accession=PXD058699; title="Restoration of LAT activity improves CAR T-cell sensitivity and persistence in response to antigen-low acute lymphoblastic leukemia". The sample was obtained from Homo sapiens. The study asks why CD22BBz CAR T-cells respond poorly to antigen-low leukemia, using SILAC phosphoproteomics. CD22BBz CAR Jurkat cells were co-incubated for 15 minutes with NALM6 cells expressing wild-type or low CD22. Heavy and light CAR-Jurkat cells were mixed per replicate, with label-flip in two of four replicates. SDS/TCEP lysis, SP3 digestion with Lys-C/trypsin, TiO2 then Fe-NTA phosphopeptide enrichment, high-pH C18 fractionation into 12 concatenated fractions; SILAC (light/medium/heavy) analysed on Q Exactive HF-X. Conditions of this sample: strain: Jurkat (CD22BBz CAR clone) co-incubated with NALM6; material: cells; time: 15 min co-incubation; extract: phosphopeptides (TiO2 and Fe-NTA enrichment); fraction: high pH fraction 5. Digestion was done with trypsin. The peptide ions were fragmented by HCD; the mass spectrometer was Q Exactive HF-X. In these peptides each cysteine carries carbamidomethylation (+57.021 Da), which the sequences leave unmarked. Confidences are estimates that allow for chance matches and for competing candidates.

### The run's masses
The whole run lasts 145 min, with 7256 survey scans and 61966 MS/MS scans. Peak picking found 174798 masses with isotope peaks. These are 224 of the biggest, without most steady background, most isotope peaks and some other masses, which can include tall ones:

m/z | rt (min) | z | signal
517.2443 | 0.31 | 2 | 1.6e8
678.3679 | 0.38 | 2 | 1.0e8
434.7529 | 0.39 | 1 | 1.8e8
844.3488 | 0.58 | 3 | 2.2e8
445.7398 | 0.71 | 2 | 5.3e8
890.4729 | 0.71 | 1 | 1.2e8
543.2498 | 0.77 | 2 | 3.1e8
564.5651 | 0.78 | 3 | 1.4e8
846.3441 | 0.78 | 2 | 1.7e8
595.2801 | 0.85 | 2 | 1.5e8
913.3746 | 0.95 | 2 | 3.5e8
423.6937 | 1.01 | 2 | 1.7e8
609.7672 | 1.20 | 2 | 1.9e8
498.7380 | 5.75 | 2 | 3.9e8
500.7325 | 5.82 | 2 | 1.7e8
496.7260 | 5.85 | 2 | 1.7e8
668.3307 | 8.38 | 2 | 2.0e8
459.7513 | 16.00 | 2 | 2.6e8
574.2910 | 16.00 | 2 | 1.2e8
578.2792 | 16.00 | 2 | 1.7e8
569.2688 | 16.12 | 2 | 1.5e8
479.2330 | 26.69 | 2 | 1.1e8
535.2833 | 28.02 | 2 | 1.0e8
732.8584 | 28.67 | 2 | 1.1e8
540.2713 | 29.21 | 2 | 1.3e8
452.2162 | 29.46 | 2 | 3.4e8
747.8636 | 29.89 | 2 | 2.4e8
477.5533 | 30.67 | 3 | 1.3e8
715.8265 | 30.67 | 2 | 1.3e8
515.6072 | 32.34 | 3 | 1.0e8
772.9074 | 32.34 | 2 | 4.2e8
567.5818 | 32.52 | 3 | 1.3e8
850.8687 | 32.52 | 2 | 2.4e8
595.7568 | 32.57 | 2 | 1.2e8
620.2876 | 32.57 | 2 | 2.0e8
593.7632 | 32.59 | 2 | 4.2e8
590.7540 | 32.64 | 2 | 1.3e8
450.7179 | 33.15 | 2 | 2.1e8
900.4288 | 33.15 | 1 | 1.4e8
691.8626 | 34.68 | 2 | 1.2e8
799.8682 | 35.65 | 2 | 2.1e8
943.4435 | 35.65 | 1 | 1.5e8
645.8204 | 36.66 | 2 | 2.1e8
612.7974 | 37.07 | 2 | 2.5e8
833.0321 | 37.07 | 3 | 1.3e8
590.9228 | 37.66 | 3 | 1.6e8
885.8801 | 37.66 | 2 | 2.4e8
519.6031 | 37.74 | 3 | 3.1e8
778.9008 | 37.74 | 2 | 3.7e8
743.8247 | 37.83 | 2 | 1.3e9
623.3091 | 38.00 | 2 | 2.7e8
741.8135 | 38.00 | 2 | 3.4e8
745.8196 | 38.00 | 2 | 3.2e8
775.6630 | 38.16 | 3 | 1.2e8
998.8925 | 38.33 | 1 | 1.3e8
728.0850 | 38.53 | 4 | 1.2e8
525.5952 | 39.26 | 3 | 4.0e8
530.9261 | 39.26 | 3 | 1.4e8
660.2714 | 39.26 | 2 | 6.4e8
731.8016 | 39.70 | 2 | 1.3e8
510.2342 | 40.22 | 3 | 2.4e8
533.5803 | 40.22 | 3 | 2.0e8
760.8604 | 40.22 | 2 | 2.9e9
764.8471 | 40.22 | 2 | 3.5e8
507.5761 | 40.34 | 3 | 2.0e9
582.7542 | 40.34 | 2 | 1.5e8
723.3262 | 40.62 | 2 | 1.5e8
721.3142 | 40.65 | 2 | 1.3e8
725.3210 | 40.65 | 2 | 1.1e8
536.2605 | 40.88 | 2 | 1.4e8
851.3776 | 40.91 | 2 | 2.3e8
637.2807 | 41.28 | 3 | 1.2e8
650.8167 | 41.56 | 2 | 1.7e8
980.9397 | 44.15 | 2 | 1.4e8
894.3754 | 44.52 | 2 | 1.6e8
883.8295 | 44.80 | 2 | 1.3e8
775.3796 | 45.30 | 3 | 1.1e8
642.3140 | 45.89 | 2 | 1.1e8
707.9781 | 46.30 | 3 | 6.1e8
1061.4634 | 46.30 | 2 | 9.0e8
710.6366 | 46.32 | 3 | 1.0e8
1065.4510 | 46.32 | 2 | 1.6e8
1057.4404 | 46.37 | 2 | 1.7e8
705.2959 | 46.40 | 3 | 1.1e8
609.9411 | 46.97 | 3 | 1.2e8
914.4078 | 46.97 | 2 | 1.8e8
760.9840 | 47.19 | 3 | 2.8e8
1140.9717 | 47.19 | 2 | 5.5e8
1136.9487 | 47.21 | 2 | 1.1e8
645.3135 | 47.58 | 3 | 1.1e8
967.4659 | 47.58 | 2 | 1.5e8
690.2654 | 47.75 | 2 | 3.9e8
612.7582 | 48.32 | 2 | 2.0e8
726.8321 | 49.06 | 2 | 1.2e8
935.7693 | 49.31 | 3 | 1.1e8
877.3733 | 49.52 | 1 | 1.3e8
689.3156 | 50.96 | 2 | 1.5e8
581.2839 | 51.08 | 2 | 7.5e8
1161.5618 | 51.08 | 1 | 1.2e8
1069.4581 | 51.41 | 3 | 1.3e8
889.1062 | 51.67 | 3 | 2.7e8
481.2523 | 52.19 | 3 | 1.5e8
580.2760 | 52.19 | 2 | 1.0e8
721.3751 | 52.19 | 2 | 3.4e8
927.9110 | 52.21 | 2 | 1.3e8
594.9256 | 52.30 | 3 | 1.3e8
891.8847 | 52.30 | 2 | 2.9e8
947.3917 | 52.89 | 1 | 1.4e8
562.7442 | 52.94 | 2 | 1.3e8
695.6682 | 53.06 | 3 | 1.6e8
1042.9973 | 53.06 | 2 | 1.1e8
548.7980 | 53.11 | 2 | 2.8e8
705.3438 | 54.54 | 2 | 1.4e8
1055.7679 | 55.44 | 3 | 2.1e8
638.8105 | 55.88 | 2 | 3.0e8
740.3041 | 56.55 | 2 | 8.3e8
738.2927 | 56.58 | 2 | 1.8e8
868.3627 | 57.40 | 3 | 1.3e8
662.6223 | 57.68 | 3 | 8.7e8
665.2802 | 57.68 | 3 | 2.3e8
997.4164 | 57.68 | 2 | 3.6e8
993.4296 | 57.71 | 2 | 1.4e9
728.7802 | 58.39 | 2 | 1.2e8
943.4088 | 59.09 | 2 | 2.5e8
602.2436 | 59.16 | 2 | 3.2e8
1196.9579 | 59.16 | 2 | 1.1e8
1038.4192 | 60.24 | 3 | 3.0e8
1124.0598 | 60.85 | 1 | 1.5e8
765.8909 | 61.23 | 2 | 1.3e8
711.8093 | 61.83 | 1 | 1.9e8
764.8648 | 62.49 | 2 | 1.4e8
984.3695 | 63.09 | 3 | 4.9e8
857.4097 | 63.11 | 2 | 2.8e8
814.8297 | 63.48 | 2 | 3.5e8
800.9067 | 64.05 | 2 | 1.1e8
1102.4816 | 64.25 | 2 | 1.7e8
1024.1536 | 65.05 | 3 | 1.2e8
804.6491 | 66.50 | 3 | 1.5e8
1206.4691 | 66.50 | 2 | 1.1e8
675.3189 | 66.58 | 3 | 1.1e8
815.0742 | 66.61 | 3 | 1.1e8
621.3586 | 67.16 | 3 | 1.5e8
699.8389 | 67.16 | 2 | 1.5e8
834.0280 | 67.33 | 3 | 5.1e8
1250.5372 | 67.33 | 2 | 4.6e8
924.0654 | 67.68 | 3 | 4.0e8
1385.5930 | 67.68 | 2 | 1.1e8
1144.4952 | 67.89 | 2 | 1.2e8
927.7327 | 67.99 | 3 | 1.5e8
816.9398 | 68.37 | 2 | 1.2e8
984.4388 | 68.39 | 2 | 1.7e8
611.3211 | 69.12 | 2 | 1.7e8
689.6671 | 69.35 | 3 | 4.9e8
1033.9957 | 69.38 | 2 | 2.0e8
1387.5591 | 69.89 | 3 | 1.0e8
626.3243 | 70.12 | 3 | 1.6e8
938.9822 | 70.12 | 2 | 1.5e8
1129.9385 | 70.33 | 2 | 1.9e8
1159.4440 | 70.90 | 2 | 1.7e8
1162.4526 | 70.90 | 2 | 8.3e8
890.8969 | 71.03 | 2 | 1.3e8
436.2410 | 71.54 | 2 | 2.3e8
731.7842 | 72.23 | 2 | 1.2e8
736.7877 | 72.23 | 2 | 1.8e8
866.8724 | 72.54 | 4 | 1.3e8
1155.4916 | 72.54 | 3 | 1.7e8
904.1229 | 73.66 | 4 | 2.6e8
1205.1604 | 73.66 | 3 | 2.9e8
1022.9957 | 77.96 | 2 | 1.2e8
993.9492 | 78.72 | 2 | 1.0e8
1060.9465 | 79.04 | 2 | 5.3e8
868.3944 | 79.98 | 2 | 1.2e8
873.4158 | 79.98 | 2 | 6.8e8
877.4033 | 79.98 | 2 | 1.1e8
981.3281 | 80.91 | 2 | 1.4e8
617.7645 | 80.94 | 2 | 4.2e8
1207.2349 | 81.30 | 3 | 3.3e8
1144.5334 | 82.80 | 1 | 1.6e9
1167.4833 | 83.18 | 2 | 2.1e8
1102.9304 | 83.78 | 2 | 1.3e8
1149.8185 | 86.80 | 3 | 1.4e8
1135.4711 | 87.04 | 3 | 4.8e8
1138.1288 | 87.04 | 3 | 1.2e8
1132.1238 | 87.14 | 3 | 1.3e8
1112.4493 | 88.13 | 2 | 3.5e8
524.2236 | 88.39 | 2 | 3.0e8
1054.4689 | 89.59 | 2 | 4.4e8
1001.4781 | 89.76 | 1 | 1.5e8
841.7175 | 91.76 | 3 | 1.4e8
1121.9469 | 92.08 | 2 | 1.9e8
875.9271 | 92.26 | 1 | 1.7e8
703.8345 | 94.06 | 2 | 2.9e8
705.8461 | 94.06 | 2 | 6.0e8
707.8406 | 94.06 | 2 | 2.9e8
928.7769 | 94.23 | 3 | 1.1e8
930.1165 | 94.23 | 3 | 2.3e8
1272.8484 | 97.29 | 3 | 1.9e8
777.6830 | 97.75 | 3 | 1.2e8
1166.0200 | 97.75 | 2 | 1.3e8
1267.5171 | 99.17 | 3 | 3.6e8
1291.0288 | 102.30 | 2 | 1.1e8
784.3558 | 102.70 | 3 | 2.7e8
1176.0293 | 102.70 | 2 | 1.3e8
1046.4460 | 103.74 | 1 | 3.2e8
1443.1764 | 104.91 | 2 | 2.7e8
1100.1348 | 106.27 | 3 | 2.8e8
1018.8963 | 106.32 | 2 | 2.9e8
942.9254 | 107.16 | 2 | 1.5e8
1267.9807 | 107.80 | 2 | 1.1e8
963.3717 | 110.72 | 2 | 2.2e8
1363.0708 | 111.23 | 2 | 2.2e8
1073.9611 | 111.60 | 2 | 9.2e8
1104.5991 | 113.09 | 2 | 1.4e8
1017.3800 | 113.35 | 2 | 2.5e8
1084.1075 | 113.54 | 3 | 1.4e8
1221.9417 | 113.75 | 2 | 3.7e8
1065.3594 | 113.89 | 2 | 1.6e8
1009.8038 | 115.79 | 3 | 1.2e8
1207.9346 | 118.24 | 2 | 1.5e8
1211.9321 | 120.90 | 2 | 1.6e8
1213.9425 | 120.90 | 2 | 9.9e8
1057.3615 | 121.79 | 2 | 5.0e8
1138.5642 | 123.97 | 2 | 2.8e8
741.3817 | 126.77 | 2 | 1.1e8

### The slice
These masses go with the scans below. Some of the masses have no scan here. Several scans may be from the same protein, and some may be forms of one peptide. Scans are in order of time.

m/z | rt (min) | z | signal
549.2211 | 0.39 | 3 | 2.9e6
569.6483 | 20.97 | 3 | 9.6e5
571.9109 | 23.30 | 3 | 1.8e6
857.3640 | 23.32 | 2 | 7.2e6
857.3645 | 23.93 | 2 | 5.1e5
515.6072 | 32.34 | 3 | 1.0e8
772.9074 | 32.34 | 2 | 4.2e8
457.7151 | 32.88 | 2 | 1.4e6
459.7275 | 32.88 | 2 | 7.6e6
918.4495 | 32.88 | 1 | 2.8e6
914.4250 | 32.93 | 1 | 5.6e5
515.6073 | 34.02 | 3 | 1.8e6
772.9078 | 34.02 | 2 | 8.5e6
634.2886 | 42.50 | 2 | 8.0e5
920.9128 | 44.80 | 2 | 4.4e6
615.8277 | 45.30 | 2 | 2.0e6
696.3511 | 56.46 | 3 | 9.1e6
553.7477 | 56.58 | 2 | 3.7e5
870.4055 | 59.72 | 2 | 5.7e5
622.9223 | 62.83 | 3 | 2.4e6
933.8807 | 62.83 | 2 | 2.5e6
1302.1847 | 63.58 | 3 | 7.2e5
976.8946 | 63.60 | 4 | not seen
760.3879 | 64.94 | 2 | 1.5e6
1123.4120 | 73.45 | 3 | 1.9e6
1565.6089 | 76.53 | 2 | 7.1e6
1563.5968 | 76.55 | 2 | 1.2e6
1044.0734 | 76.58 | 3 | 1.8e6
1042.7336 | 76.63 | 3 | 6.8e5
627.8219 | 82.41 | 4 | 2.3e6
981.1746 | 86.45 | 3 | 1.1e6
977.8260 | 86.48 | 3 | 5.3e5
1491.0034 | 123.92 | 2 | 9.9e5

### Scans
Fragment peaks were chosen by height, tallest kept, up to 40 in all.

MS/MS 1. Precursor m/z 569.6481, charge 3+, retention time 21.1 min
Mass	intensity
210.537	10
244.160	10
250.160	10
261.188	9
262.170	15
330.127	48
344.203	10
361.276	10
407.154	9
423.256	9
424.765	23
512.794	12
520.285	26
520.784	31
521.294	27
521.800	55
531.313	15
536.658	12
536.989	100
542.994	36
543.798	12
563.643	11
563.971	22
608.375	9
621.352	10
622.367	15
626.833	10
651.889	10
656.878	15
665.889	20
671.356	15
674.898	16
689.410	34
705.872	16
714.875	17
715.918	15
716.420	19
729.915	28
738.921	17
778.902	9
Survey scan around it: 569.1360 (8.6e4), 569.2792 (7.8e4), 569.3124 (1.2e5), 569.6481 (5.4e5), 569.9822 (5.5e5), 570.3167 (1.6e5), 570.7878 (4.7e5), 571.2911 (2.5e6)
What it could be:
1) R[+6.0201]S[+79.9663]PVSTR[+6.0201]PLPSASQK[+4.0251] (confidence 0.50)
2) R[+6.0201]SPVS[+79.9663]TR[+6.0201]PLPSASQK[+4.0251] (confidence 0.10)
3) R[+6.0201]SPVST[+79.9663]R[+6.0201]PLPSASQK[+4.0251] (confidence 0.05)
Identified fragments, assuming the first: y2-H2O 261.188, y2-NH3 262.170, b2 330.127, prec-H3PO4+++ 536.989, b9++ 543.798, prec-H2O+++ 563.643, prec-NH3+++ 563.971, y6 621.352, b12-H3PO4++ 622.367, b11-H2O++ 626.833, b13-H3PO4++ 665.889, b12++ 671.356, y13++ 689.410, b13-H2O++ 705.872, b13++ 714.875, y7-H2O 716.420, b14-H3PO4++ 729.915, b14++ 778.902

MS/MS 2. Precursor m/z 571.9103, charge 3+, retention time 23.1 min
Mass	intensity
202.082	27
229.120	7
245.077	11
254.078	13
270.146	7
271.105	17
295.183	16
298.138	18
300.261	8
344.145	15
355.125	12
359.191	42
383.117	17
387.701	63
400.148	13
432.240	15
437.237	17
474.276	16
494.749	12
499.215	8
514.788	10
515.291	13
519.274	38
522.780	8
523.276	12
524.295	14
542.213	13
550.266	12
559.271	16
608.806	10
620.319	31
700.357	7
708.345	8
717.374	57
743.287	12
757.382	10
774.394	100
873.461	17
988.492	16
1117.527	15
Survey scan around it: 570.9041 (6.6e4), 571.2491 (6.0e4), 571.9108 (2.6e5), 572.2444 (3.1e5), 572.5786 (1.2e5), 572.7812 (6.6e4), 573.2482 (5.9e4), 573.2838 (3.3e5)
What it could be:
1) SNS[+79.9663]EVEDVGPTSHNR[+6.0201] (confidence 0.85)
2) S[+79.9663]NSEVEDVGPTSHNR[+6.0201] (confidence 0.10)
Identified fragments, assuming the first: b2 202.082, internal EV 229.120, internal ED 245.077, b3-H3PO4 271.105, y2 295.183, internal VED 344.145, y6++ 359.191, y7++ 387.701, b4-H3PO4 400.148, y3 432.240, y8++ 437.237, y9++ 494.749, b5-H3PO4 499.215, y4 519.274, y10-H2O++ 550.266, y10++ 559.271, y11++ 608.806, y5 620.319, y6-NH3 700.357, y6 717.374, b7-H3PO4 743.287, y7 774.394, y8 873.461, y9 988.492, y10 1117.527

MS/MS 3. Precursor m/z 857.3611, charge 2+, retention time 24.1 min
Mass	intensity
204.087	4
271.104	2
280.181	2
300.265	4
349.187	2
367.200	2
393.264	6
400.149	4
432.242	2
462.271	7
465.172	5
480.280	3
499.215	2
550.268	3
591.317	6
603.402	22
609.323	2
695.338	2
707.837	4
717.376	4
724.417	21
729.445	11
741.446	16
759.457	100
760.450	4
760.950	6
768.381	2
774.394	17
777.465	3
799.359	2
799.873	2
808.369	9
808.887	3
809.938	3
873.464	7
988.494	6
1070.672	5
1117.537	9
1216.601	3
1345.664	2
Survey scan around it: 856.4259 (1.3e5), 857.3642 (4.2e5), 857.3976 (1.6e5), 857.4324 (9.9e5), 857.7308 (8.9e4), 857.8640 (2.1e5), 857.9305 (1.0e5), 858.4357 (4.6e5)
The same neutral mass as scan 2, at another charge. Shared peaks include scan 2's y3, y6, y7, y8, y9 and y10.
What it could be:
1) SNS[+79.9663]EVEDVGPTSHNR[+6.0201] (confidence 0.80)
2) S[+79.9663]NSEVEDVGPTSHNR[+6.0201] (confidence 0.15)
Identified fragments, assuming the first: b3-H3PO4 271.104, b4-H3PO4 400.149, y3 432.242, b5-H3PO4 499.215, y10-H2O++ 550.268, y13-H3PO4++ 707.837, y6 717.376, y7 774.394, prec-H3PO4++ 808.369, y8 873.464, y9 988.494, y10 1117.537, y11 1216.601

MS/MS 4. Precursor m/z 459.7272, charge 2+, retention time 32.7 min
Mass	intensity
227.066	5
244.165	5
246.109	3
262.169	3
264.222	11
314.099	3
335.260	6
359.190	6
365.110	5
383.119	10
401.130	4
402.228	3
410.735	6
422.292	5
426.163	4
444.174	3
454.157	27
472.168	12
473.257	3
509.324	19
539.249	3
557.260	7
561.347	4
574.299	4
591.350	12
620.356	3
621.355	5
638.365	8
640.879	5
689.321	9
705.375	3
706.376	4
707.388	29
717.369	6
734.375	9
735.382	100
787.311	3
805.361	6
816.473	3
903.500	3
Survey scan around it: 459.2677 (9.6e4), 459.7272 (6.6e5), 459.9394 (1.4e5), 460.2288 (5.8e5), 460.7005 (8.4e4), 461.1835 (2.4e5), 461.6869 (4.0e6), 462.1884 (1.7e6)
What it could be:
1) LS[+79.9663]ESSALK[+4.0251] (confidence 0.99)
Identified fragments: internal SSA 246.109, y2 264.222, y3 335.260, internal SSAL 359.190, prec-H3PO4++ 410.735, y4 422.292, y5 509.324, b6-H3PO4 557.260, y6-H2O 620.356, y6 638.365, y7-H3PO4 707.388, y7 805.361

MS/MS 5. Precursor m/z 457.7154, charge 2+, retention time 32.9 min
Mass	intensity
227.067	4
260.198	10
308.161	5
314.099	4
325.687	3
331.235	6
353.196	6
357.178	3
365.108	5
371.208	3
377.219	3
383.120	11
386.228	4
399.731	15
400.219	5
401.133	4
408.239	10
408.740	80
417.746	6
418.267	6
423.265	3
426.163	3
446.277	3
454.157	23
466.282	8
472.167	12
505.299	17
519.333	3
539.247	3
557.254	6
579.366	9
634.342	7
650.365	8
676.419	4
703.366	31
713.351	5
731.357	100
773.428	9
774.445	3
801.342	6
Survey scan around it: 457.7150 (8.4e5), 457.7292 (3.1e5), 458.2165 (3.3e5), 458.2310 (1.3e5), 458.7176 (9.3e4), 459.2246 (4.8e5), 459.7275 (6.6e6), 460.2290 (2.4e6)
Compared with scan 4, this peptide measures about 4.02 Da lighter. Moved by the same mass: scan 4's y2 to 260.198, y3 to 331.235, y4 to 418.267, y5 to 505.299, y6 to 634.342.
What it could be:
1) LS[+79.9663]ESSALK (confidence 0.99)
Identified fragments: y2 260.198, y3 331.235, y4 418.267, y5 505.299, b6-H3PO4 557.254, y6 634.342, y7-H3PO4 703.366, y7 801.342

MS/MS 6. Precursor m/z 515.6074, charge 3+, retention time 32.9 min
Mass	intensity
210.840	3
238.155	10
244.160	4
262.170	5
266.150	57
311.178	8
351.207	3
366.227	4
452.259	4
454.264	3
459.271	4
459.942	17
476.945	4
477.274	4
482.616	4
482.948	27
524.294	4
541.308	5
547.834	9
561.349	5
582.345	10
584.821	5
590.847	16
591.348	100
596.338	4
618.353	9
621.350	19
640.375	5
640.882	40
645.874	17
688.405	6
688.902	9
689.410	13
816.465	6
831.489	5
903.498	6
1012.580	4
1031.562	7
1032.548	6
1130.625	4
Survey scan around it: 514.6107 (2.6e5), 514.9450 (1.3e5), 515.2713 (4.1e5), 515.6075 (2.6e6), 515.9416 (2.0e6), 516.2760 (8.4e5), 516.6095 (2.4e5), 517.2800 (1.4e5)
What it could be:
1) S[+79.9663]PVSTR[+6.0201]PLPSASQK[+4.0251] (confidence 0.99)
Identified fragments: y2-NH3 262.170, b3-H3PO4 266.150, y6++ 311.178, internal STR[+6.0201] 351.207, y3 366.227, y13+++ 459.942, prec-H3PO4+++ 482.948, y5 524.294, b11-H3PO4++ 541.308, y10++ 547.834, y11-H2O++ 582.345, b12-H3PO4++ 584.821, y11++ 591.348, y6 621.350, y12++ 640.882, y13++ 689.410, y8 831.489

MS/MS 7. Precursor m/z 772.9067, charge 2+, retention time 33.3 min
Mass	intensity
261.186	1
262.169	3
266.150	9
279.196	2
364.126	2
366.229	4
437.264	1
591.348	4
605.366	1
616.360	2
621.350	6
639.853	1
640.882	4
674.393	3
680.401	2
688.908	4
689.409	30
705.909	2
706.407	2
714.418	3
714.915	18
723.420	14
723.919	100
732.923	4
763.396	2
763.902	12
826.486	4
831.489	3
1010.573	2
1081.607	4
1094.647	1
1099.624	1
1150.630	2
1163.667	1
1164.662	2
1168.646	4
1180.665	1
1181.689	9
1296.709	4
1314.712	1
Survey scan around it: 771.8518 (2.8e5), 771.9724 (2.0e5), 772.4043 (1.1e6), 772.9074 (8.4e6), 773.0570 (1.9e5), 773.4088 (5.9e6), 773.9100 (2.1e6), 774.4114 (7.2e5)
Same neutral mass as scan 6, at another charge and at about the same time. Recurring here: that scan's y3, y6, y8, y11++, y12++ and y13++.
What it could be:
1) S[+79.9663]PVSTR[+6.0201]PLPSASQK[+4.0251] (confidence 0.99)
Identified fragments: y2-H2O 261.186, y2-NH3 262.169, b3-H3PO4 266.150, y2 279.196, b3 364.126, y3 366.229, y4 437.264, y11++ 591.348, y6 621.350, y12++ 640.882, y13-H2O++ 680.401, y13++ 689.409, prec-H3PO4++ 723.919, prec-H2O++ 763.902, b8-H3PO4 826.486, y8 831.489, b10-H3PO4 1010.573, b11-H3PO4 1081.607, y10 1094.647, y11-H2O 1163.667, y11-NH3 1164.662, b12-H3PO4 1168.646, y11 1181.689, b13-H3PO4 1296.709

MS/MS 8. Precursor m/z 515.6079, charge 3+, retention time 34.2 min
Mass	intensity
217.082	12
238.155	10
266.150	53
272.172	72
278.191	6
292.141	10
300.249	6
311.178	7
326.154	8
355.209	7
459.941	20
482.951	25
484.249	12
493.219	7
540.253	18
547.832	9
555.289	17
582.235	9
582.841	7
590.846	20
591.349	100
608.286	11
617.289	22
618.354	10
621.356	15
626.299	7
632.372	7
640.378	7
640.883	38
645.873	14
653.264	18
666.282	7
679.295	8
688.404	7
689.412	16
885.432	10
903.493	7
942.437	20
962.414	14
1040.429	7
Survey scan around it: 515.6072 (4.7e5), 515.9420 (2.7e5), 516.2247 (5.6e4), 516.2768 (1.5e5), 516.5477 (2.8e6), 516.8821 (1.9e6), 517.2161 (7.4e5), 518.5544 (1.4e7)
Same precursor as scan 6. Shared peaks include scan 6's y6, y6++, y10++, y11++, y12++, y13++ and y13+++.
What it could be:
1) S[+79.9663]PVSTR[+6.0201]PLPSASQK[+4.0251] (confidence 0.80)
Identified fragments: b3-H3PO4 266.150, y6++ 311.178, y13+++ 459.941, prec-H3PO4+++ 482.951, y10++ 547.832, y11-NH3++ 582.841, y11++ 591.349, y6 621.356, y12-NH3++ 632.372, y12++ 640.883, y13++ 689.412

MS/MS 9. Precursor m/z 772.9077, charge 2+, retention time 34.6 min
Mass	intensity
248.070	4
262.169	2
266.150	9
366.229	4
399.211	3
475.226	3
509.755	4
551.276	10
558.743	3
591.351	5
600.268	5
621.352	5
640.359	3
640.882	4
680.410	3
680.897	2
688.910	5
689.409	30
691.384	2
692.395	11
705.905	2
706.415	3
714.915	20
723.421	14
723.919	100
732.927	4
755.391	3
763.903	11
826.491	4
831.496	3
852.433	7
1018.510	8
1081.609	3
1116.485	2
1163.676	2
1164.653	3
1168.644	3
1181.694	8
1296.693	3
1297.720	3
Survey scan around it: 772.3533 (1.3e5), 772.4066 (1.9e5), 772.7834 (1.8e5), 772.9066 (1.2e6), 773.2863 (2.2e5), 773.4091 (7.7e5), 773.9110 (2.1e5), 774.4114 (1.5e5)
The same neutral mass as scan 6, in a different charge state, but 2 min later. Recurring here: that scan's y3, y6, y8, y11++, y12++ and y13++.
What it could be:
1) S[+79.9663]PVSTR[+6.0201]PLPSASQK[+4.0251] (confidence 0.99)
Identified fragments: y2-NH3 262.169, b3-H3PO4 266.150, y3 366.229, y11++ 591.351, y6 621.352, y12++ 640.882, y13-H2O++ 680.410, y13-NH3++ 680.897, y13++ 689.409, prec-H3PO4++ 723.919, prec-H2O++ 763.903, b8-H3PO4 826.491, y8 831.496, b11-H3PO4 1081.609, y11-H2O 1163.676, y11-NH3 1164.653, b12-H3PO4 1168.644, y11 1181.694, b13-H3PO4 1296.693

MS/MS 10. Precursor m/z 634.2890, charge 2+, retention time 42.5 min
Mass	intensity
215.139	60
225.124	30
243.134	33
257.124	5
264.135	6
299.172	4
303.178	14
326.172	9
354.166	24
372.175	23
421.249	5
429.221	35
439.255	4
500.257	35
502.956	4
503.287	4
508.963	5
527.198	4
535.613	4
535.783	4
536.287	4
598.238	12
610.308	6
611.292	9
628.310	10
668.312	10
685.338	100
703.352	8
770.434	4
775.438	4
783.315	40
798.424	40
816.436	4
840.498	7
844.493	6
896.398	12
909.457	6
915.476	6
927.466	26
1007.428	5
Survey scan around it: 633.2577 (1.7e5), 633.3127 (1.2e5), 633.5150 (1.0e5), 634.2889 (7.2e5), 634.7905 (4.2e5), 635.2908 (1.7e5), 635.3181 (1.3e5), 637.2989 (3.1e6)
What it could be:
1) ELEIGQAGS[+79.9663]QR (confidence 0.99)
Identified fragments: a2 215.139, b2-H2O 225.124, b2 243.134, internal GQA 257.124, internal IGQ 299.172, y2 303.178, b3-H2O 354.166, b3 372.175, y4-H3PO4 429.221, y5-H3PO4 500.257, y4 527.198, y5 598.238, y7-H3PO4 685.338, y7 783.315, y8-H3PO4 798.424, y8 896.398, y9-H3PO4 927.466, y9-H2O 1007.428

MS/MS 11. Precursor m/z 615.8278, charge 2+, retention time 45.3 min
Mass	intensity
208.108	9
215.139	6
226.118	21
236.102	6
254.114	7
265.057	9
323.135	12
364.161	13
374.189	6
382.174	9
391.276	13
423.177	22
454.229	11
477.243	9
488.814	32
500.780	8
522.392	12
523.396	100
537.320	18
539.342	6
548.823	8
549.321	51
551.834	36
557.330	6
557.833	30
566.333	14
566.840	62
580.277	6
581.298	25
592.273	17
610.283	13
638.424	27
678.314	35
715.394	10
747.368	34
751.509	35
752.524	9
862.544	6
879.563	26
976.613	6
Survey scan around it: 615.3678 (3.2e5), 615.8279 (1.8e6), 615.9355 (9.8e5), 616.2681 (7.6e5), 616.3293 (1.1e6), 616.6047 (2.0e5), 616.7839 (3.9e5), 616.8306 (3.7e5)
What it could be:
1) SS[+79.9663]PQLDPLR[+6.0201]K[+4.0251] (confidence 0.70)
2) S[+79.9663]SPQLDPLR[+6.0201]K[+4.0251] (confidence 0.30)
Identified fragments, assuming the first: internal PQ 226.118, b3-H3PO4 254.114, internal S[+79.9663]P 265.057, b4-H3PO4 382.174, internal PQLD 454.229, y8++ 488.814, y4 523.396, prec-H3PO4++ 566.840, b6-H3PO4 610.283, y5 638.424, y6 751.509, y7-NH3 862.544, y7 879.563, y8 976.613

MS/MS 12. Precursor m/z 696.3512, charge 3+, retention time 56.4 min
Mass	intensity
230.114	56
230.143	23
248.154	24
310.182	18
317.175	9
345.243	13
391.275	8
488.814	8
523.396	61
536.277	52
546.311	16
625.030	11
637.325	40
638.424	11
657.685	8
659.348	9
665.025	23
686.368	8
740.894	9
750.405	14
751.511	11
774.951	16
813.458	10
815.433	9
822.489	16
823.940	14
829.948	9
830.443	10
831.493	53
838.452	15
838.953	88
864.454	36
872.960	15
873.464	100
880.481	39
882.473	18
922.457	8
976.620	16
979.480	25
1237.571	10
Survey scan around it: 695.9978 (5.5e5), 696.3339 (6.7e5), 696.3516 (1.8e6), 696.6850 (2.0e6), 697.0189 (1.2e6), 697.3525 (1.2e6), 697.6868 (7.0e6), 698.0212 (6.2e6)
What it could be:
1) TQLS[+79.9663]QGR[+6.0201]SS[+79.9663]PQLDPLR[+6.0201]K[+4.0251] (confidence 0.60)
2) TQLSQGR[+6.0201]S[+79.9663]S[+79.9663]PQLDPLR[+6.0201]K[+4.0251] (confidence 0.15)
3) TQLS[+79.9663]QGR[+6.0201]S[+79.9663]SPQLDPLR[+6.0201]K[+4.0251] (confidence 0.15)
Identified fragments, assuming the first: b2 230.114, y8++ 488.814, y4 523.396, y5 638.424, y6 751.511, y14-H3PO4++ 823.940, y15-H3PO4++ 880.481, y8 976.620

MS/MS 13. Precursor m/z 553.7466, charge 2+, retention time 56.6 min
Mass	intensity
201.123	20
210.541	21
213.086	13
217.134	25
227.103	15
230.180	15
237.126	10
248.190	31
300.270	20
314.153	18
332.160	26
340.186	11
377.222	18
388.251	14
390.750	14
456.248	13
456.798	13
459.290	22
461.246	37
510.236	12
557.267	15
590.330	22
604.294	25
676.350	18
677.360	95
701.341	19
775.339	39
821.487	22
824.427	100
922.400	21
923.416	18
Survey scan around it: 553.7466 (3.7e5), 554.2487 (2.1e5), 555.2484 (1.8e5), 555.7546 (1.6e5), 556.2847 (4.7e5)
What it could be:
1) SPFSMAAS[+79.9663]PK[+4.0251] (confidence 0.99)
Identified fragments: y2-H2O 230.180, y2 248.190, b3-H2O 314.153, b3 332.160, y4-H3PO4 388.251, y5-H3PO4 459.290, y9-H3PO4++ 461.246, y9++ 510.236, y5 557.267, y6-H3PO4 590.330, y7-H3PO4 677.360, y7 775.339, y8-H3PO4 824.427, y8 922.400

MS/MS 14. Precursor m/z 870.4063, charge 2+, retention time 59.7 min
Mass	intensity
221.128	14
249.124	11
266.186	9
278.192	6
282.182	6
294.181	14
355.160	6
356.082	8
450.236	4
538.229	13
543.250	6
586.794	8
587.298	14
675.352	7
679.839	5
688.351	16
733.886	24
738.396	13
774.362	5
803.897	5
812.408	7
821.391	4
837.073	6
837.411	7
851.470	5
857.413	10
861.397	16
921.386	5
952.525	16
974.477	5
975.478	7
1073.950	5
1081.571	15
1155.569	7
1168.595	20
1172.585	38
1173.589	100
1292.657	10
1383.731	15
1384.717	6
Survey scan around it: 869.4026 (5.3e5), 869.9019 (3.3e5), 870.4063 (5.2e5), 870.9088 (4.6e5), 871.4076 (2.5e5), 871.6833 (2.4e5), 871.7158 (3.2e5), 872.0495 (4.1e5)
What it could be:
1) TFTT[+79.9663]QETITNAETAK[+4.0251] (confidence 0.70)
2) TFT[+79.9663]TQETITNAETAK[+4.0251] (confidence 0.15)
Identified fragments, assuming the first: a2 221.128, b2 249.124, y7 738.396, prec-H2O++ 861.397, y9 952.525, y10 1081.571, y12-H3PO4 1292.657

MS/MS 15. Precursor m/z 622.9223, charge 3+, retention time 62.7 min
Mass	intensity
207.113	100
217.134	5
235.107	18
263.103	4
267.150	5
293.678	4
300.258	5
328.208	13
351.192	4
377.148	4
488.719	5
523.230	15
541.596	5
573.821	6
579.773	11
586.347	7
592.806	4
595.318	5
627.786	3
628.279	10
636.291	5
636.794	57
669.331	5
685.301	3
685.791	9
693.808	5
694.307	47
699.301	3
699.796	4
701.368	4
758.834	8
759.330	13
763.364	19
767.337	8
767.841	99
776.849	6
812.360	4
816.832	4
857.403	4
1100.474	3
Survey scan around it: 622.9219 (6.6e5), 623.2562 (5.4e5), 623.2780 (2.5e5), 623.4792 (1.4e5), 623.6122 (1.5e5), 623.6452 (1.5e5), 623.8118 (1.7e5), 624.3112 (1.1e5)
What it could be:
1) SFFDNIS[+79.9663]CDDNR[+6.0201]ER[+6.0201] (confidence 0.99)
Identified fragments: a2 207.113, b2 235.107, internal FD 263.103, y4++ 293.678, y5++ 351.192, internal FDN 377.148, y7++ 488.719, y8-H3PO4++ 523.230, y9-H3PO4++ 579.773, y4 586.347, y10-H3PO4++ 636.794, y10++ 685.791, y11-H3PO4++ 694.307, y5 701.368, y12-H3PO4++ 767.841, y12++ 816.832

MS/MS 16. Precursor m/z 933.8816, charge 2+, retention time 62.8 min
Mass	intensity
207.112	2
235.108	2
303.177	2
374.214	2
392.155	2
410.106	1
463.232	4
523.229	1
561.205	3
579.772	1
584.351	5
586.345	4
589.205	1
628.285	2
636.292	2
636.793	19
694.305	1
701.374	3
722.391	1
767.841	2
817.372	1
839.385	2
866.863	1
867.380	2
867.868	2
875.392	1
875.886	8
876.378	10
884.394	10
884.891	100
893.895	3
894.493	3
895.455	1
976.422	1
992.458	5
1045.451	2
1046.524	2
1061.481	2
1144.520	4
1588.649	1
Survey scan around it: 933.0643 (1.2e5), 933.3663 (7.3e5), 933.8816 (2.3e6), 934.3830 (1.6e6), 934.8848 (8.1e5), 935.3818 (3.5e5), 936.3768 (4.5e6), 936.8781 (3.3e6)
Same neutral mass as scan 15, at another charge and at about the same time. The peaks in common include that scan's b2, y4 and y5.
What it could be:
1) SFFDNIS[+79.9663]CDDNR[+6.0201]ER[+6.0201] (confidence 0.99)
Identified fragments: a2 207.112, b2 235.108, y8-H3PO4++ 523.229, y9-H3PO4++ 579.772, y4 586.345, y10-H3PO4++ 636.793, y11-H3PO4++ 694.305, y5 701.374, y12-H3PO4++ 767.841, prec-H3PO4++ 884.891, y7 976.422, y8-H3PO4 1045.451, b13-H3PO4 1588.649

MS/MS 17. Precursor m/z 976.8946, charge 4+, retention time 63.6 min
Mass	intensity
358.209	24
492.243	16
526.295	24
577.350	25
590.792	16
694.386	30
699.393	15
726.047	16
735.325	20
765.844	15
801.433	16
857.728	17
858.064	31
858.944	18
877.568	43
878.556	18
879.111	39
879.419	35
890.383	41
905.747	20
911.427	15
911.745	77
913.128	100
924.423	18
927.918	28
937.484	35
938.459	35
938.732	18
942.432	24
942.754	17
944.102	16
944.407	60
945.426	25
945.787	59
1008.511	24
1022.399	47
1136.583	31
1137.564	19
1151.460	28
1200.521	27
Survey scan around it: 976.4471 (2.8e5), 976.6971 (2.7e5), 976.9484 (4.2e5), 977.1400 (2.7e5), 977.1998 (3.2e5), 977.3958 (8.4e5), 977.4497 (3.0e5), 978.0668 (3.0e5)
What it could be:
1) RLSESS[+79.9663]ALKQPAT[+79.9663]PTAAES[+79.9663]SEGEGEEGDDGGETESR (confidence 0.05)
2) RLSES[+79.9663]SALKQPAT[+79.9663]PTAAES[+79.9663]SEGEGEEGDDGGETESR (confidence 0.05)
3) RLSESS[+79.9663]ALKQPAT[+79.9663]PTAAESS[+79.9663]EGEGEEGDDGGETESR (confidence 0.05)
4) RLSES[+79.9663]SALKQPAT[+79.9663]PTAAESS[+79.9663]EGEGEEGDDGGETESR (confidence 0.05)
Identified fragments, assuming the first: y4 492.243, b10++ 590.792, y7 735.325, b8 924.423, y10 1022.399, y11 1151.460

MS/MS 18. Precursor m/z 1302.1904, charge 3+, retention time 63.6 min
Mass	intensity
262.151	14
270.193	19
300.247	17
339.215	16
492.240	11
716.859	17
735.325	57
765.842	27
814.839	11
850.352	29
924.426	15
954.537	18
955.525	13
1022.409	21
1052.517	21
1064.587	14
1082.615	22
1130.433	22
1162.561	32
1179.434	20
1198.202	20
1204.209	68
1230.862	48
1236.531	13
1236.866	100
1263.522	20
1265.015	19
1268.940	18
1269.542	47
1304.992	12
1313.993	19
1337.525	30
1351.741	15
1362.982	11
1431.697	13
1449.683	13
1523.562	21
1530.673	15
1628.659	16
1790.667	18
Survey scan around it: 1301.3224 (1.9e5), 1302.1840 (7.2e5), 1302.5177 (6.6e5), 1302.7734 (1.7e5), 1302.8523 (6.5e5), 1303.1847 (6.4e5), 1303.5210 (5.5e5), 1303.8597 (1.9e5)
What it could be:
1) RLS[+79.9663]ESSALKQPATPTAAES[+79.9663]S[+79.9663]EGEGEEGDDGGETESR (confidence 0.10)
2) RLS[+79.9663]ESSALKQPAT[+79.9663]PTAAES[+79.9663]SEGEGEEGDDGGETESR (confidence 0.10)
3) RLS[+79.9663]ESSALKQPAT[+79.9663]PTAAESS[+79.9663]EGEGEEGDDGGETESR (confidence 0.05)
4) RLS[+79.9663]ESSALKQPATPT[+79.9663]AAES[+79.9663]SEGEGEEGDDGGETESR (confidence 0.05)
Identified fragments, assuming the first: y2 262.151, b2 270.193, b3-H3PO4 339.215, y4 492.240, b13-NH3++ 716.859, y7 735.325, y8 850.352, b8 924.426, b9-H3PO4 954.537, y10 1022.409, b9 1052.517, b10-H3PO4 1082.615, b10-H2O 1162.561, y23-H3PO4++ 1179.434, prec-H3PO4+++ 1269.542, y26-H3PO4++ 1313.993, y13 1337.525, b13-H3PO4 1351.741, y26++ 1362.982, b13-H2O 1431.697, b13 1449.683, y15 1523.562

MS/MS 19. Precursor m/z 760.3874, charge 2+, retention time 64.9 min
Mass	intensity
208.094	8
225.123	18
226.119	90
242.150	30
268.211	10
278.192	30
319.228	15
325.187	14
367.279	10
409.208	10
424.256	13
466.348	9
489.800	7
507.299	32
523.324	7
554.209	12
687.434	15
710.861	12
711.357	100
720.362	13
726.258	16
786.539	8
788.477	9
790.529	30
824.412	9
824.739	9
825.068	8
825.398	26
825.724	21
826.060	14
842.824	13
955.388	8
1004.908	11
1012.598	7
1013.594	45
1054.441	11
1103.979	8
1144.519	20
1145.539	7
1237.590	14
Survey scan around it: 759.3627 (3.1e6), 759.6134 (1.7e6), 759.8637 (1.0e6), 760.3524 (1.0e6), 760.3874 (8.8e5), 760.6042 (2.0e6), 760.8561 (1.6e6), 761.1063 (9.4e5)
What it could be:
1) LS[+79.9663]PEPQTPSLAPAK[+4.0251] (confidence 0.75)
Identified fragments: y3 319.228, b4-H3PO4 409.208, y10++ 507.299, y7 687.434, y8 788.477, y10 1013.594

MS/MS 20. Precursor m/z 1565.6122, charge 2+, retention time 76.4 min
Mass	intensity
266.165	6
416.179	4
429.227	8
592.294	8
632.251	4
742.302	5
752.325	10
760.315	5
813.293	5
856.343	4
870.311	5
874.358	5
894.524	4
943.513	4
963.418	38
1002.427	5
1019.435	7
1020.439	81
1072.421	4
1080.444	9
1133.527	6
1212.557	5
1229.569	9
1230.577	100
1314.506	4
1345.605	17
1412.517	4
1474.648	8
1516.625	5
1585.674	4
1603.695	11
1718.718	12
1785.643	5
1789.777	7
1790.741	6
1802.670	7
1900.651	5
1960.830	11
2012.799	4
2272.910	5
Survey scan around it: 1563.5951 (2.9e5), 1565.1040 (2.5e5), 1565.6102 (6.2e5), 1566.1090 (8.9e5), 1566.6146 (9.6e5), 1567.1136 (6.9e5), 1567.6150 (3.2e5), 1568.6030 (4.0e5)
What it could be:
1) GDSGVDTQNS[+79.9663]EGNADEEDPLGPNCYYDK[+4.0251] (confidence 0.99)
Identified fragments: y2 266.165, b5 416.179, y3 429.227, y4 592.294, b7 632.251, b8-H2O 742.302, y5 752.325, b8 760.315, internal PNCYYD 813.293, b9-H2O 856.343, b9 874.358, y7 963.418, y8-H2O 1002.427, y8 1020.439, b11-H3PO4 1072.421, y9 1133.527, y10-H2O 1212.557, y10 1230.577, b14-H3PO4 1314.506, y11 1345.605, b14 1412.517, y12 1474.648, prec-H3PO4++ 1516.625, y13-H2O 1585.674, y13 1603.695, y14 1718.718, b17 1785.643, y15 1789.777, b18-H3PO4 1802.670, b18 1900.651, y17 1960.830, b20-H3PO4 2012.799, y20-H3PO4 2272.910

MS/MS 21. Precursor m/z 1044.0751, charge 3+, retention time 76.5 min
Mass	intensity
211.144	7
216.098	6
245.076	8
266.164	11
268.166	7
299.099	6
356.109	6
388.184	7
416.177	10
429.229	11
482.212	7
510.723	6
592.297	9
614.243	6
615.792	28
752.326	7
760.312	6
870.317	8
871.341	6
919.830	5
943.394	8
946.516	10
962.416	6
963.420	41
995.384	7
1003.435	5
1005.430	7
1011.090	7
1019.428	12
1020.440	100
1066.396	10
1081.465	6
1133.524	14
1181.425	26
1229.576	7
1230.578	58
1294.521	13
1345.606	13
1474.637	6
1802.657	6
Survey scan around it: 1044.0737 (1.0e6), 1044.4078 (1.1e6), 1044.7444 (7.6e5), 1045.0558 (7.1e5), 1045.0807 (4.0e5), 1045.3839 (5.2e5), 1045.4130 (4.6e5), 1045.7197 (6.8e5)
Same neutral mass as scan 20, in a different charge state and at about the same time. The peaks in common include that scan's y4, y5, y7, y8, y9, y10, y11 and y12.
What it could be:
1) GDSGVDTQNS[+79.9663]EGNADEEDPLGPNCYYDK[+4.0251] (confidence 0.85)
Identified fragments: internal PL 211.144, internal DE 245.076, y2 266.164, internal PLG 268.166, b4-H2O 299.099, a5 388.184, b5 416.177, y3 429.229, y7++ 482.212, y8++ 510.723, y4 592.297, b7-H2O 614.243, y10++ 615.792, y5 752.326, b8 760.312, y7 963.420, y8 1020.440, y9 1133.524, y10 1230.578, y11 1345.606, y12 1474.637, b18-H3PO4 1802.657

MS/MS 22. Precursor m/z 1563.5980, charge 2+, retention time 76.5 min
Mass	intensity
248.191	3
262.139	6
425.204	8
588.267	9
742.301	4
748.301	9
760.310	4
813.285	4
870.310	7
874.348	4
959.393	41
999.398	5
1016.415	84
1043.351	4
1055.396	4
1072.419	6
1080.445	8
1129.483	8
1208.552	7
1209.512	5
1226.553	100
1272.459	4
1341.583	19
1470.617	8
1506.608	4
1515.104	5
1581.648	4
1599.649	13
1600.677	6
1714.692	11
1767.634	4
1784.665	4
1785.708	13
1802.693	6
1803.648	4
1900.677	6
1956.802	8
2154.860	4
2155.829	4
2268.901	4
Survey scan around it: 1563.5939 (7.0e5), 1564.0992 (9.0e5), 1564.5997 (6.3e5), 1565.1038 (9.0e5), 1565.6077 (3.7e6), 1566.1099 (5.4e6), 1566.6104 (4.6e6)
Compared with scan 21, this peptide measures about 4.02 Da lighter. Recurring here: scan 21's b8. Moved by the same mass: scan 21's y2 to 262.139, y3 to 425.204, y4 to 588.267, y5 to 748.301, y7 to 959.393.
What it could be:
1) GDSGVDTQNS[+79.9663]EGNADEEDPLGPNCYYDK (confidence 0.99)
Identified fragments: y2 262.139, y3 425.204, y4 588.267, b8-H2O 742.301, y5 748.301, b8 760.310, internal PNCYYD 813.285, b9 874.348, y7 959.393, y8-NH3 999.398, y8 1016.415, b11-H3PO4 1072.419, y9 1129.483, y10-H2O 1208.552, y10-NH3 1209.512, y10 1226.553, y11 1341.583, y12 1470.617, y13-H2O 1581.648, y13 1599.649, y14 1714.692, y15 1785.708, b18-H3PO4 1802.693, y17 1956.802, y19-H3PO4 2154.860, y20-H3PO4 2268.901

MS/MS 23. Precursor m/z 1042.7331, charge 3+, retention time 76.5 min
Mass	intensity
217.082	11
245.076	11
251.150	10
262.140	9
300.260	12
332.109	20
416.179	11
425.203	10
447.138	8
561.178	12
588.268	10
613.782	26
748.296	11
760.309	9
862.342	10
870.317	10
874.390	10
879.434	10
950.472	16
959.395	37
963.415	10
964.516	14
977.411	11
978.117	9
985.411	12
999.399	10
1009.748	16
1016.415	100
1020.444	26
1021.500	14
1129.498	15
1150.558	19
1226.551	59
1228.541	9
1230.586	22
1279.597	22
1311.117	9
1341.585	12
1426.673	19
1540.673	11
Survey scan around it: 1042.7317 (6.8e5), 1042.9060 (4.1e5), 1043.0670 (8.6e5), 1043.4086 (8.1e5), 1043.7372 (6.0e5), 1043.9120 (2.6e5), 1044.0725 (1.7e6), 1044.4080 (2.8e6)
The same neutral mass as scan 22, at another charge and at about the same time. The peaks in common include scan 22's y3, y4, y5, y7, y8, y9, y10 and y11.
What it could be:
1) GDSGVDTQNS[+79.9663]EGNADEEDPLGPNCYYDK (confidence 0.80)
2) GDSGVDT[+79.9663]QNSEGNADEEDPLGPNCYYDK (confidence 0.05)
Identified fragments, assuming the first: internal DT 217.082, internal DE 245.076, y2 262.140, b5 416.179, y3 425.203, y4 588.268, y10++ 613.782, y5 748.296, b8 760.309, y6 862.342, y7 959.395, y8-NH3 999.399, y8 1016.415, y9 1129.498, y10 1226.551, y11 1341.585

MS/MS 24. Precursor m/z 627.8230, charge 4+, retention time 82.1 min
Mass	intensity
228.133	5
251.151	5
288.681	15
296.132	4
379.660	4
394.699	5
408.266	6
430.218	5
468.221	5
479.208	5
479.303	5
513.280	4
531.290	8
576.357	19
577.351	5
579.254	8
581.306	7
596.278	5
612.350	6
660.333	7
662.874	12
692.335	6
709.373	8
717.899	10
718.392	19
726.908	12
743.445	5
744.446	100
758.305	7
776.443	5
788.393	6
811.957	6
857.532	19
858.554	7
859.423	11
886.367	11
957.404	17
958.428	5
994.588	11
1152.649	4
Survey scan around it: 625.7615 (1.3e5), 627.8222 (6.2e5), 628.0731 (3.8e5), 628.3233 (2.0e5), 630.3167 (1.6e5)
What it could be:
1) K[+4.0251]S[+79.9663]PTMEQAVQTASAHLPAPAAVGR[+6.0201] (confidence 0.85)
2) K[+4.0251]SPT[+79.9663]MEQAVQTASAHLPAPAAVGR[+6.0201] (confidence 0.15)
Identified fragments, assuming the first: internal VQ 228.133, internal HL 251.151, y6++ 288.681, internal SAH 296.132, b6++ 379.660, b7-H3PO4++ 394.699, y4 408.266, b8-H3PO4++ 430.218, b8++ 479.208, y5 479.303, b5-H3PO4 531.290, y6 576.357, y13++ 612.350, b6-H3PO4 660.333, y14++ 662.874, y15-H2O++ 717.899, y15-NH3++ 718.392, y15++ 726.908, y8 744.446, b6 758.305, y16++ 776.443, b7-H3PO4 788.393, y17++ 811.957, y9 857.532, b8-H3PO4 859.423, b7 886.367, b8 957.404, y10 994.588, y12 1152.649

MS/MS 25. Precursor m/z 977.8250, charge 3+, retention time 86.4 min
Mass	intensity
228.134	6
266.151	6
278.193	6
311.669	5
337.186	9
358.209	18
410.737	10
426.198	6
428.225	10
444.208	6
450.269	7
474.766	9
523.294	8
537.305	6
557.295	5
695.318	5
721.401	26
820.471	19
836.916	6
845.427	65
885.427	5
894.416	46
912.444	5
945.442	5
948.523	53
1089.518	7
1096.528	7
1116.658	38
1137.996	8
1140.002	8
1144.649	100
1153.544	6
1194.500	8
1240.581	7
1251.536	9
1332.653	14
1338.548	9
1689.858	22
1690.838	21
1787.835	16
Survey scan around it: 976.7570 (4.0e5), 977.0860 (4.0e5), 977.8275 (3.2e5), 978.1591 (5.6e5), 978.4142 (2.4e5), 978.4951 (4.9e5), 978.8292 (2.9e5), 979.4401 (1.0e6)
What it could be:
1) RAAEPPVVQPVPPAALSGPSGEEGLS[+79.9663]PGGK (confidence 0.90)
Identified fragments: internal VQ 228.134, internal PPA 266.151, b6++ 311.669, internal PPAA 337.186, y4 358.209, b8++ 410.737, b4 428.225, internal PPAAL 450.269, b9++ 474.766, b10++ 523.294, internal PPAALS 537.305, y7 695.318, b7 721.401, b8 820.471, y19-H3PO4++ 845.427, y19++ 894.416, y10-H3PO4 912.444, b9 948.523, y12-H3PO4 1096.528, a11 1116.658, b11 1144.649, y13-H3PO4 1153.544, y12 1194.500, y14-H3PO4 1240.581, y13 1251.536, y14 1338.548, y19-H3PO4 1689.858, y19 1787.835

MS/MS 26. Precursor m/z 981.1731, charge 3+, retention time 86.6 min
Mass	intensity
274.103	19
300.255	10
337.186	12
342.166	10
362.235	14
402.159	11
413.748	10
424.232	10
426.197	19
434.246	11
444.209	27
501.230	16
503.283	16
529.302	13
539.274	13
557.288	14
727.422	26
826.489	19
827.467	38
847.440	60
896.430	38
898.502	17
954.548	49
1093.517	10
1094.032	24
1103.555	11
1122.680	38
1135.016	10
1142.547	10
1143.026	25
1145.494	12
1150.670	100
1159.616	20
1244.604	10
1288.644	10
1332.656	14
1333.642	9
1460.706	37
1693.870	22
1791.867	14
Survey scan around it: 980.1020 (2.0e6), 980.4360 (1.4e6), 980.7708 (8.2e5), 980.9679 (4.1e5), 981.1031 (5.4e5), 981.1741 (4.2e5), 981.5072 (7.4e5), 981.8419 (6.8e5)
What it could be:
1) R[+6.0201]AAEPPVVQPVPPAALSGPSGEEGLS[+79.9663]PGGK[+4.0251] (confidence 0.35)
2) R[+6.0201]AAEPPVVQPVPPAALSGPS[+79.9663]GEEGLSPGGK[+4.0251] (confidence 0.15)
3) R[+6.0201]AAEPPVVQPVPPAALS[+79.9663]GPSGEEGLSPGGK[+4.0251] (confidence 0.10)
Identified fragments, assuming the first: internal SGE 274.103, internal PPAA 337.186, y4 362.235, b8++ 413.748, b4 434.246, b7 727.422, b8 826.489, y19-H3PO4++ 847.440, y19++ 896.430, b9 954.548, a11 1122.680, b11 1150.670, y14-H3PO4 1244.604, y19-H3PO4 1693.870

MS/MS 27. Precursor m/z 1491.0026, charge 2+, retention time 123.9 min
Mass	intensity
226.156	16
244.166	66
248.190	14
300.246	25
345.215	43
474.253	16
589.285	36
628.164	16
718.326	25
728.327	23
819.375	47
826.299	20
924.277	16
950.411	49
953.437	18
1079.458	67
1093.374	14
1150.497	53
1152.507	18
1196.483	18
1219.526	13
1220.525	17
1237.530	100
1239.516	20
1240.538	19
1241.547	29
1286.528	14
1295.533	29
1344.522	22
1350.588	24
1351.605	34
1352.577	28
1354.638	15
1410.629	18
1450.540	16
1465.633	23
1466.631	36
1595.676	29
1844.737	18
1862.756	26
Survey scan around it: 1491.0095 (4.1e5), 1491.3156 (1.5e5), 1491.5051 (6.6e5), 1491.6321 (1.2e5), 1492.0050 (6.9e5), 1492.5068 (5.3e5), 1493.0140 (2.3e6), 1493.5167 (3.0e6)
What it could be:
1) VVFS[+79.9663]S[+79.9663]DES[+79.9663]S[+79.9663]EEDLSAEMTEDETPK (confidence 0.90)
Identified fragments: y2-H2O 226.156, y2 244.166, y3 345.215, y4 474.253, y5 589.285, y6 718.326, y7 819.375, b7-H3PO4 826.299, b7 924.277, y8 950.411, y9 1079.458, y10 1150.497, y11-H2O 1219.526, y11-H2O 13C 1220.525, y11 1237.530, y13 1465.633, y13 13C 1466.631

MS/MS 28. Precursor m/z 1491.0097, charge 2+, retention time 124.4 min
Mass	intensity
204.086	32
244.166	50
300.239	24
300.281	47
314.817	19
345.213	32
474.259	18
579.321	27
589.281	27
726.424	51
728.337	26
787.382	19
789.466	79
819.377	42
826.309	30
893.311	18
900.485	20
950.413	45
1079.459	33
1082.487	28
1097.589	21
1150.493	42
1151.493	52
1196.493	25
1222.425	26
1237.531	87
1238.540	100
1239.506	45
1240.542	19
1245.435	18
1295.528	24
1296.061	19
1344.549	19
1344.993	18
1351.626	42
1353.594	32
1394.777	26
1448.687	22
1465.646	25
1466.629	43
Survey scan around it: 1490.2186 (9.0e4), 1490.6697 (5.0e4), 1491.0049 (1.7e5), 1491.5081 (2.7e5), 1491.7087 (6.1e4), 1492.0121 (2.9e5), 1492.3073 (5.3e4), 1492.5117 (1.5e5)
The same precursor as scan 27. The peaks in common include scan 27's y4, y5, y7, y8, y9, y10, y11 and y13.
What it could be:
1) VVFS[+79.9663]S[+79.9663]DES[+79.9663]S[+79.9663]EEDLSAEMTEDETPK (confidence 0.80)
Identified fragments: y2 244.166, y3 345.213, y4 474.259, y5 589.281, y7 819.377, b7-H3PO4 826.309, y8 950.413, y9 1079.459, y10 1150.493, y10 13C 1151.493, y11 1237.531, y11 13C 1238.540, y13 1465.646

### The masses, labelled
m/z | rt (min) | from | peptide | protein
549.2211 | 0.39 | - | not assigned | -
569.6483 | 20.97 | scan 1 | R[+6.0201]S[+79.9663]PVSTR[+6.0201]PLPSASQK[+4.0251] (uncertain) | LSM14A, if the peptide is right
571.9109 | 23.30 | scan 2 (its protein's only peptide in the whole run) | SNS[+79.9663]EVEDVGPTSHNR[+6.0201] (site uncertain) | DDX10 (rests on one peptide)
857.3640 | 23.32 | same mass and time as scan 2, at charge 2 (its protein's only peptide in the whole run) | SNS[+79.9663]EVEDVGPTSHNR[+6.0201] (site uncertain) | DDX10 (rests on one peptide)
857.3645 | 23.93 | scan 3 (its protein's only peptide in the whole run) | SNS[+79.9663]EVEDVGPTSHNR[+6.0201] (site uncertain) | DDX10 (rests on one peptide)
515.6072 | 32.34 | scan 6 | S[+79.9663]PVSTR[+6.0201]PLPSASQK[+4.0251] | LSM14A
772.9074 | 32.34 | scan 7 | S[+79.9663]PVSTR[+6.0201]PLPSASQK[+4.0251] | LSM14A
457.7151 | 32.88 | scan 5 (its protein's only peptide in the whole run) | LS[+79.9663]ESSALK | WRNIP1 (rests on one peptide)
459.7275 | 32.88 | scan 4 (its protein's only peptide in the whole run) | LS[+79.9663]ESSALK[+4.0251] | WRNIP1 (rests on one peptide)
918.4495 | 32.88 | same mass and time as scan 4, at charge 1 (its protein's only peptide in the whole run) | LS[+79.9663]ESSALK[+4.0251] | WRNIP1 (rests on one peptide)
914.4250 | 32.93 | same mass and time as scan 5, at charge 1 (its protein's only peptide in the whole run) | LS[+79.9663]ESSALK | WRNIP1 (rests on one peptide)
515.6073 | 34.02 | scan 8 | S[+79.9663]PVSTR[+6.0201]PLPSASQK[+4.0251] (uncertain) | LSM14A, if the peptide is right
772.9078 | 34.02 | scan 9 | S[+79.9663]PVSTR[+6.0201]PLPSASQK[+4.0251] | LSM14A
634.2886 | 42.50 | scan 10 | ELEIGQAGS[+79.9663]QR | NCAPD2
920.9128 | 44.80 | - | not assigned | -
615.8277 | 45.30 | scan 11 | SS[+79.9663]PQLDPLR[+6.0201]K[+4.0251] (site uncertain) | LSM14A
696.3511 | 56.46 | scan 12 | TQLS[+79.9663]QGR[+6.0201]SS[+79.9663]PQLDPLR[+6.0201]K[+4.0251] (site uncertain) | LSM14A
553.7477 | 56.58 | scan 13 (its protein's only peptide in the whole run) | SPFSMAAS[+79.9663]PK[+4.0251] | UBN2 (rests on one peptide)
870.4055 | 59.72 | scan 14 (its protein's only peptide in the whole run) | TFTT[+79.9663]QETITNAETAK[+4.0251] (site uncertain) | GPI (rests on one peptide)
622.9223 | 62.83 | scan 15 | SFFDNIS[+79.9663]CDDNR[+6.0201]ER[+6.0201] | LSM14A
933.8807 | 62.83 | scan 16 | SFFDNIS[+79.9663]CDDNR[+6.0201]ER[+6.0201] | LSM14A
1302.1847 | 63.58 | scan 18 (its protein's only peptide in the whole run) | RLS[+79.9663]ESSALKQPATPTAAES[+79.9663]S[+79.9663]EGEGEEGDDGGETESR (only a guess) | WRNIP1, if the peptide is right (rests on one peptide)
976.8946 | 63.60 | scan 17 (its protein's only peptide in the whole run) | RLSESS[+79.9663]ALKQPAT[+79.9663]PTAAES[+79.9663]SEGEGEEGDDGGETESR (only a guess) | WRNIP1, if the peptide is right (rests on one peptide)
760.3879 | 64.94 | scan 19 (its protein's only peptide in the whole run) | LS[+79.9663]PEPQTPSLAPAK[+4.0251] (uncertain) | MAST1, if the peptide is right (rests on one peptide)
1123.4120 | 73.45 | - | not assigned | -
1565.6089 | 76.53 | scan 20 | GDSGVDTQNS[+79.9663]EGNADEEDPLGPNCYYDK[+4.0251] | LSM14A
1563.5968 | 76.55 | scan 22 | GDSGVDTQNS[+79.9663]EGNADEEDPLGPNCYYDK | LSM14A
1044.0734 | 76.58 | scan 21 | GDSGVDTQNS[+79.9663]EGNADEEDPLGPNCYYDK[+4.0251] | LSM14A
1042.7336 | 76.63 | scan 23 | GDSGVDTQNS[+79.9663]EGNADEEDPLGPNCYYDK (site uncertain) | LSM14A
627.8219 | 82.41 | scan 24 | K[+4.0251]S[+79.9663]PTMEQAVQTASAHLPAPAAVGR[+6.0201] (site uncertain) | LSM14A
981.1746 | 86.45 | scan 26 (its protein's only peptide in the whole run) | R[+6.0201]AAEPPVVQPVPPAALSGPSGEEGLS[+79.9663]PGGK[+4.0251] (only a guess) | KDM6B, if the peptide is right (rests on one peptide)
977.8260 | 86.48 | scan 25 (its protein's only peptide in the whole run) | RAAEPPVVQPVPPAALSGPSGEEGLS[+79.9663]PGGK | KDM6B (rests on one peptide)
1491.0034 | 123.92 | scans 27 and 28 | VVFS[+79.9663]S[+79.9663]DES[+79.9663]S[+79.9663]EEDLSAEMTEDETPK | NCAPD2

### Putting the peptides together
- Scans 6, 7, 9, 11, 12, 15, 16, 20, 21, 22, 23 and 24: 6 peptides of Protein LSM14 homolog A (LSM14A, Q8ND56). These scans cover residues 175-214, 216-229, 338-365 and 368-381 of its 463 residues. Scans 1 and 8 may belong here too.
- Scans 10 and 27: 2 peptides of Condensin complex subunit 1 (NCAPD2, Q15021). These scans cover residues 1302-1312 and 1363-1386 of its 1401 residues. Scan 28 may belong here too.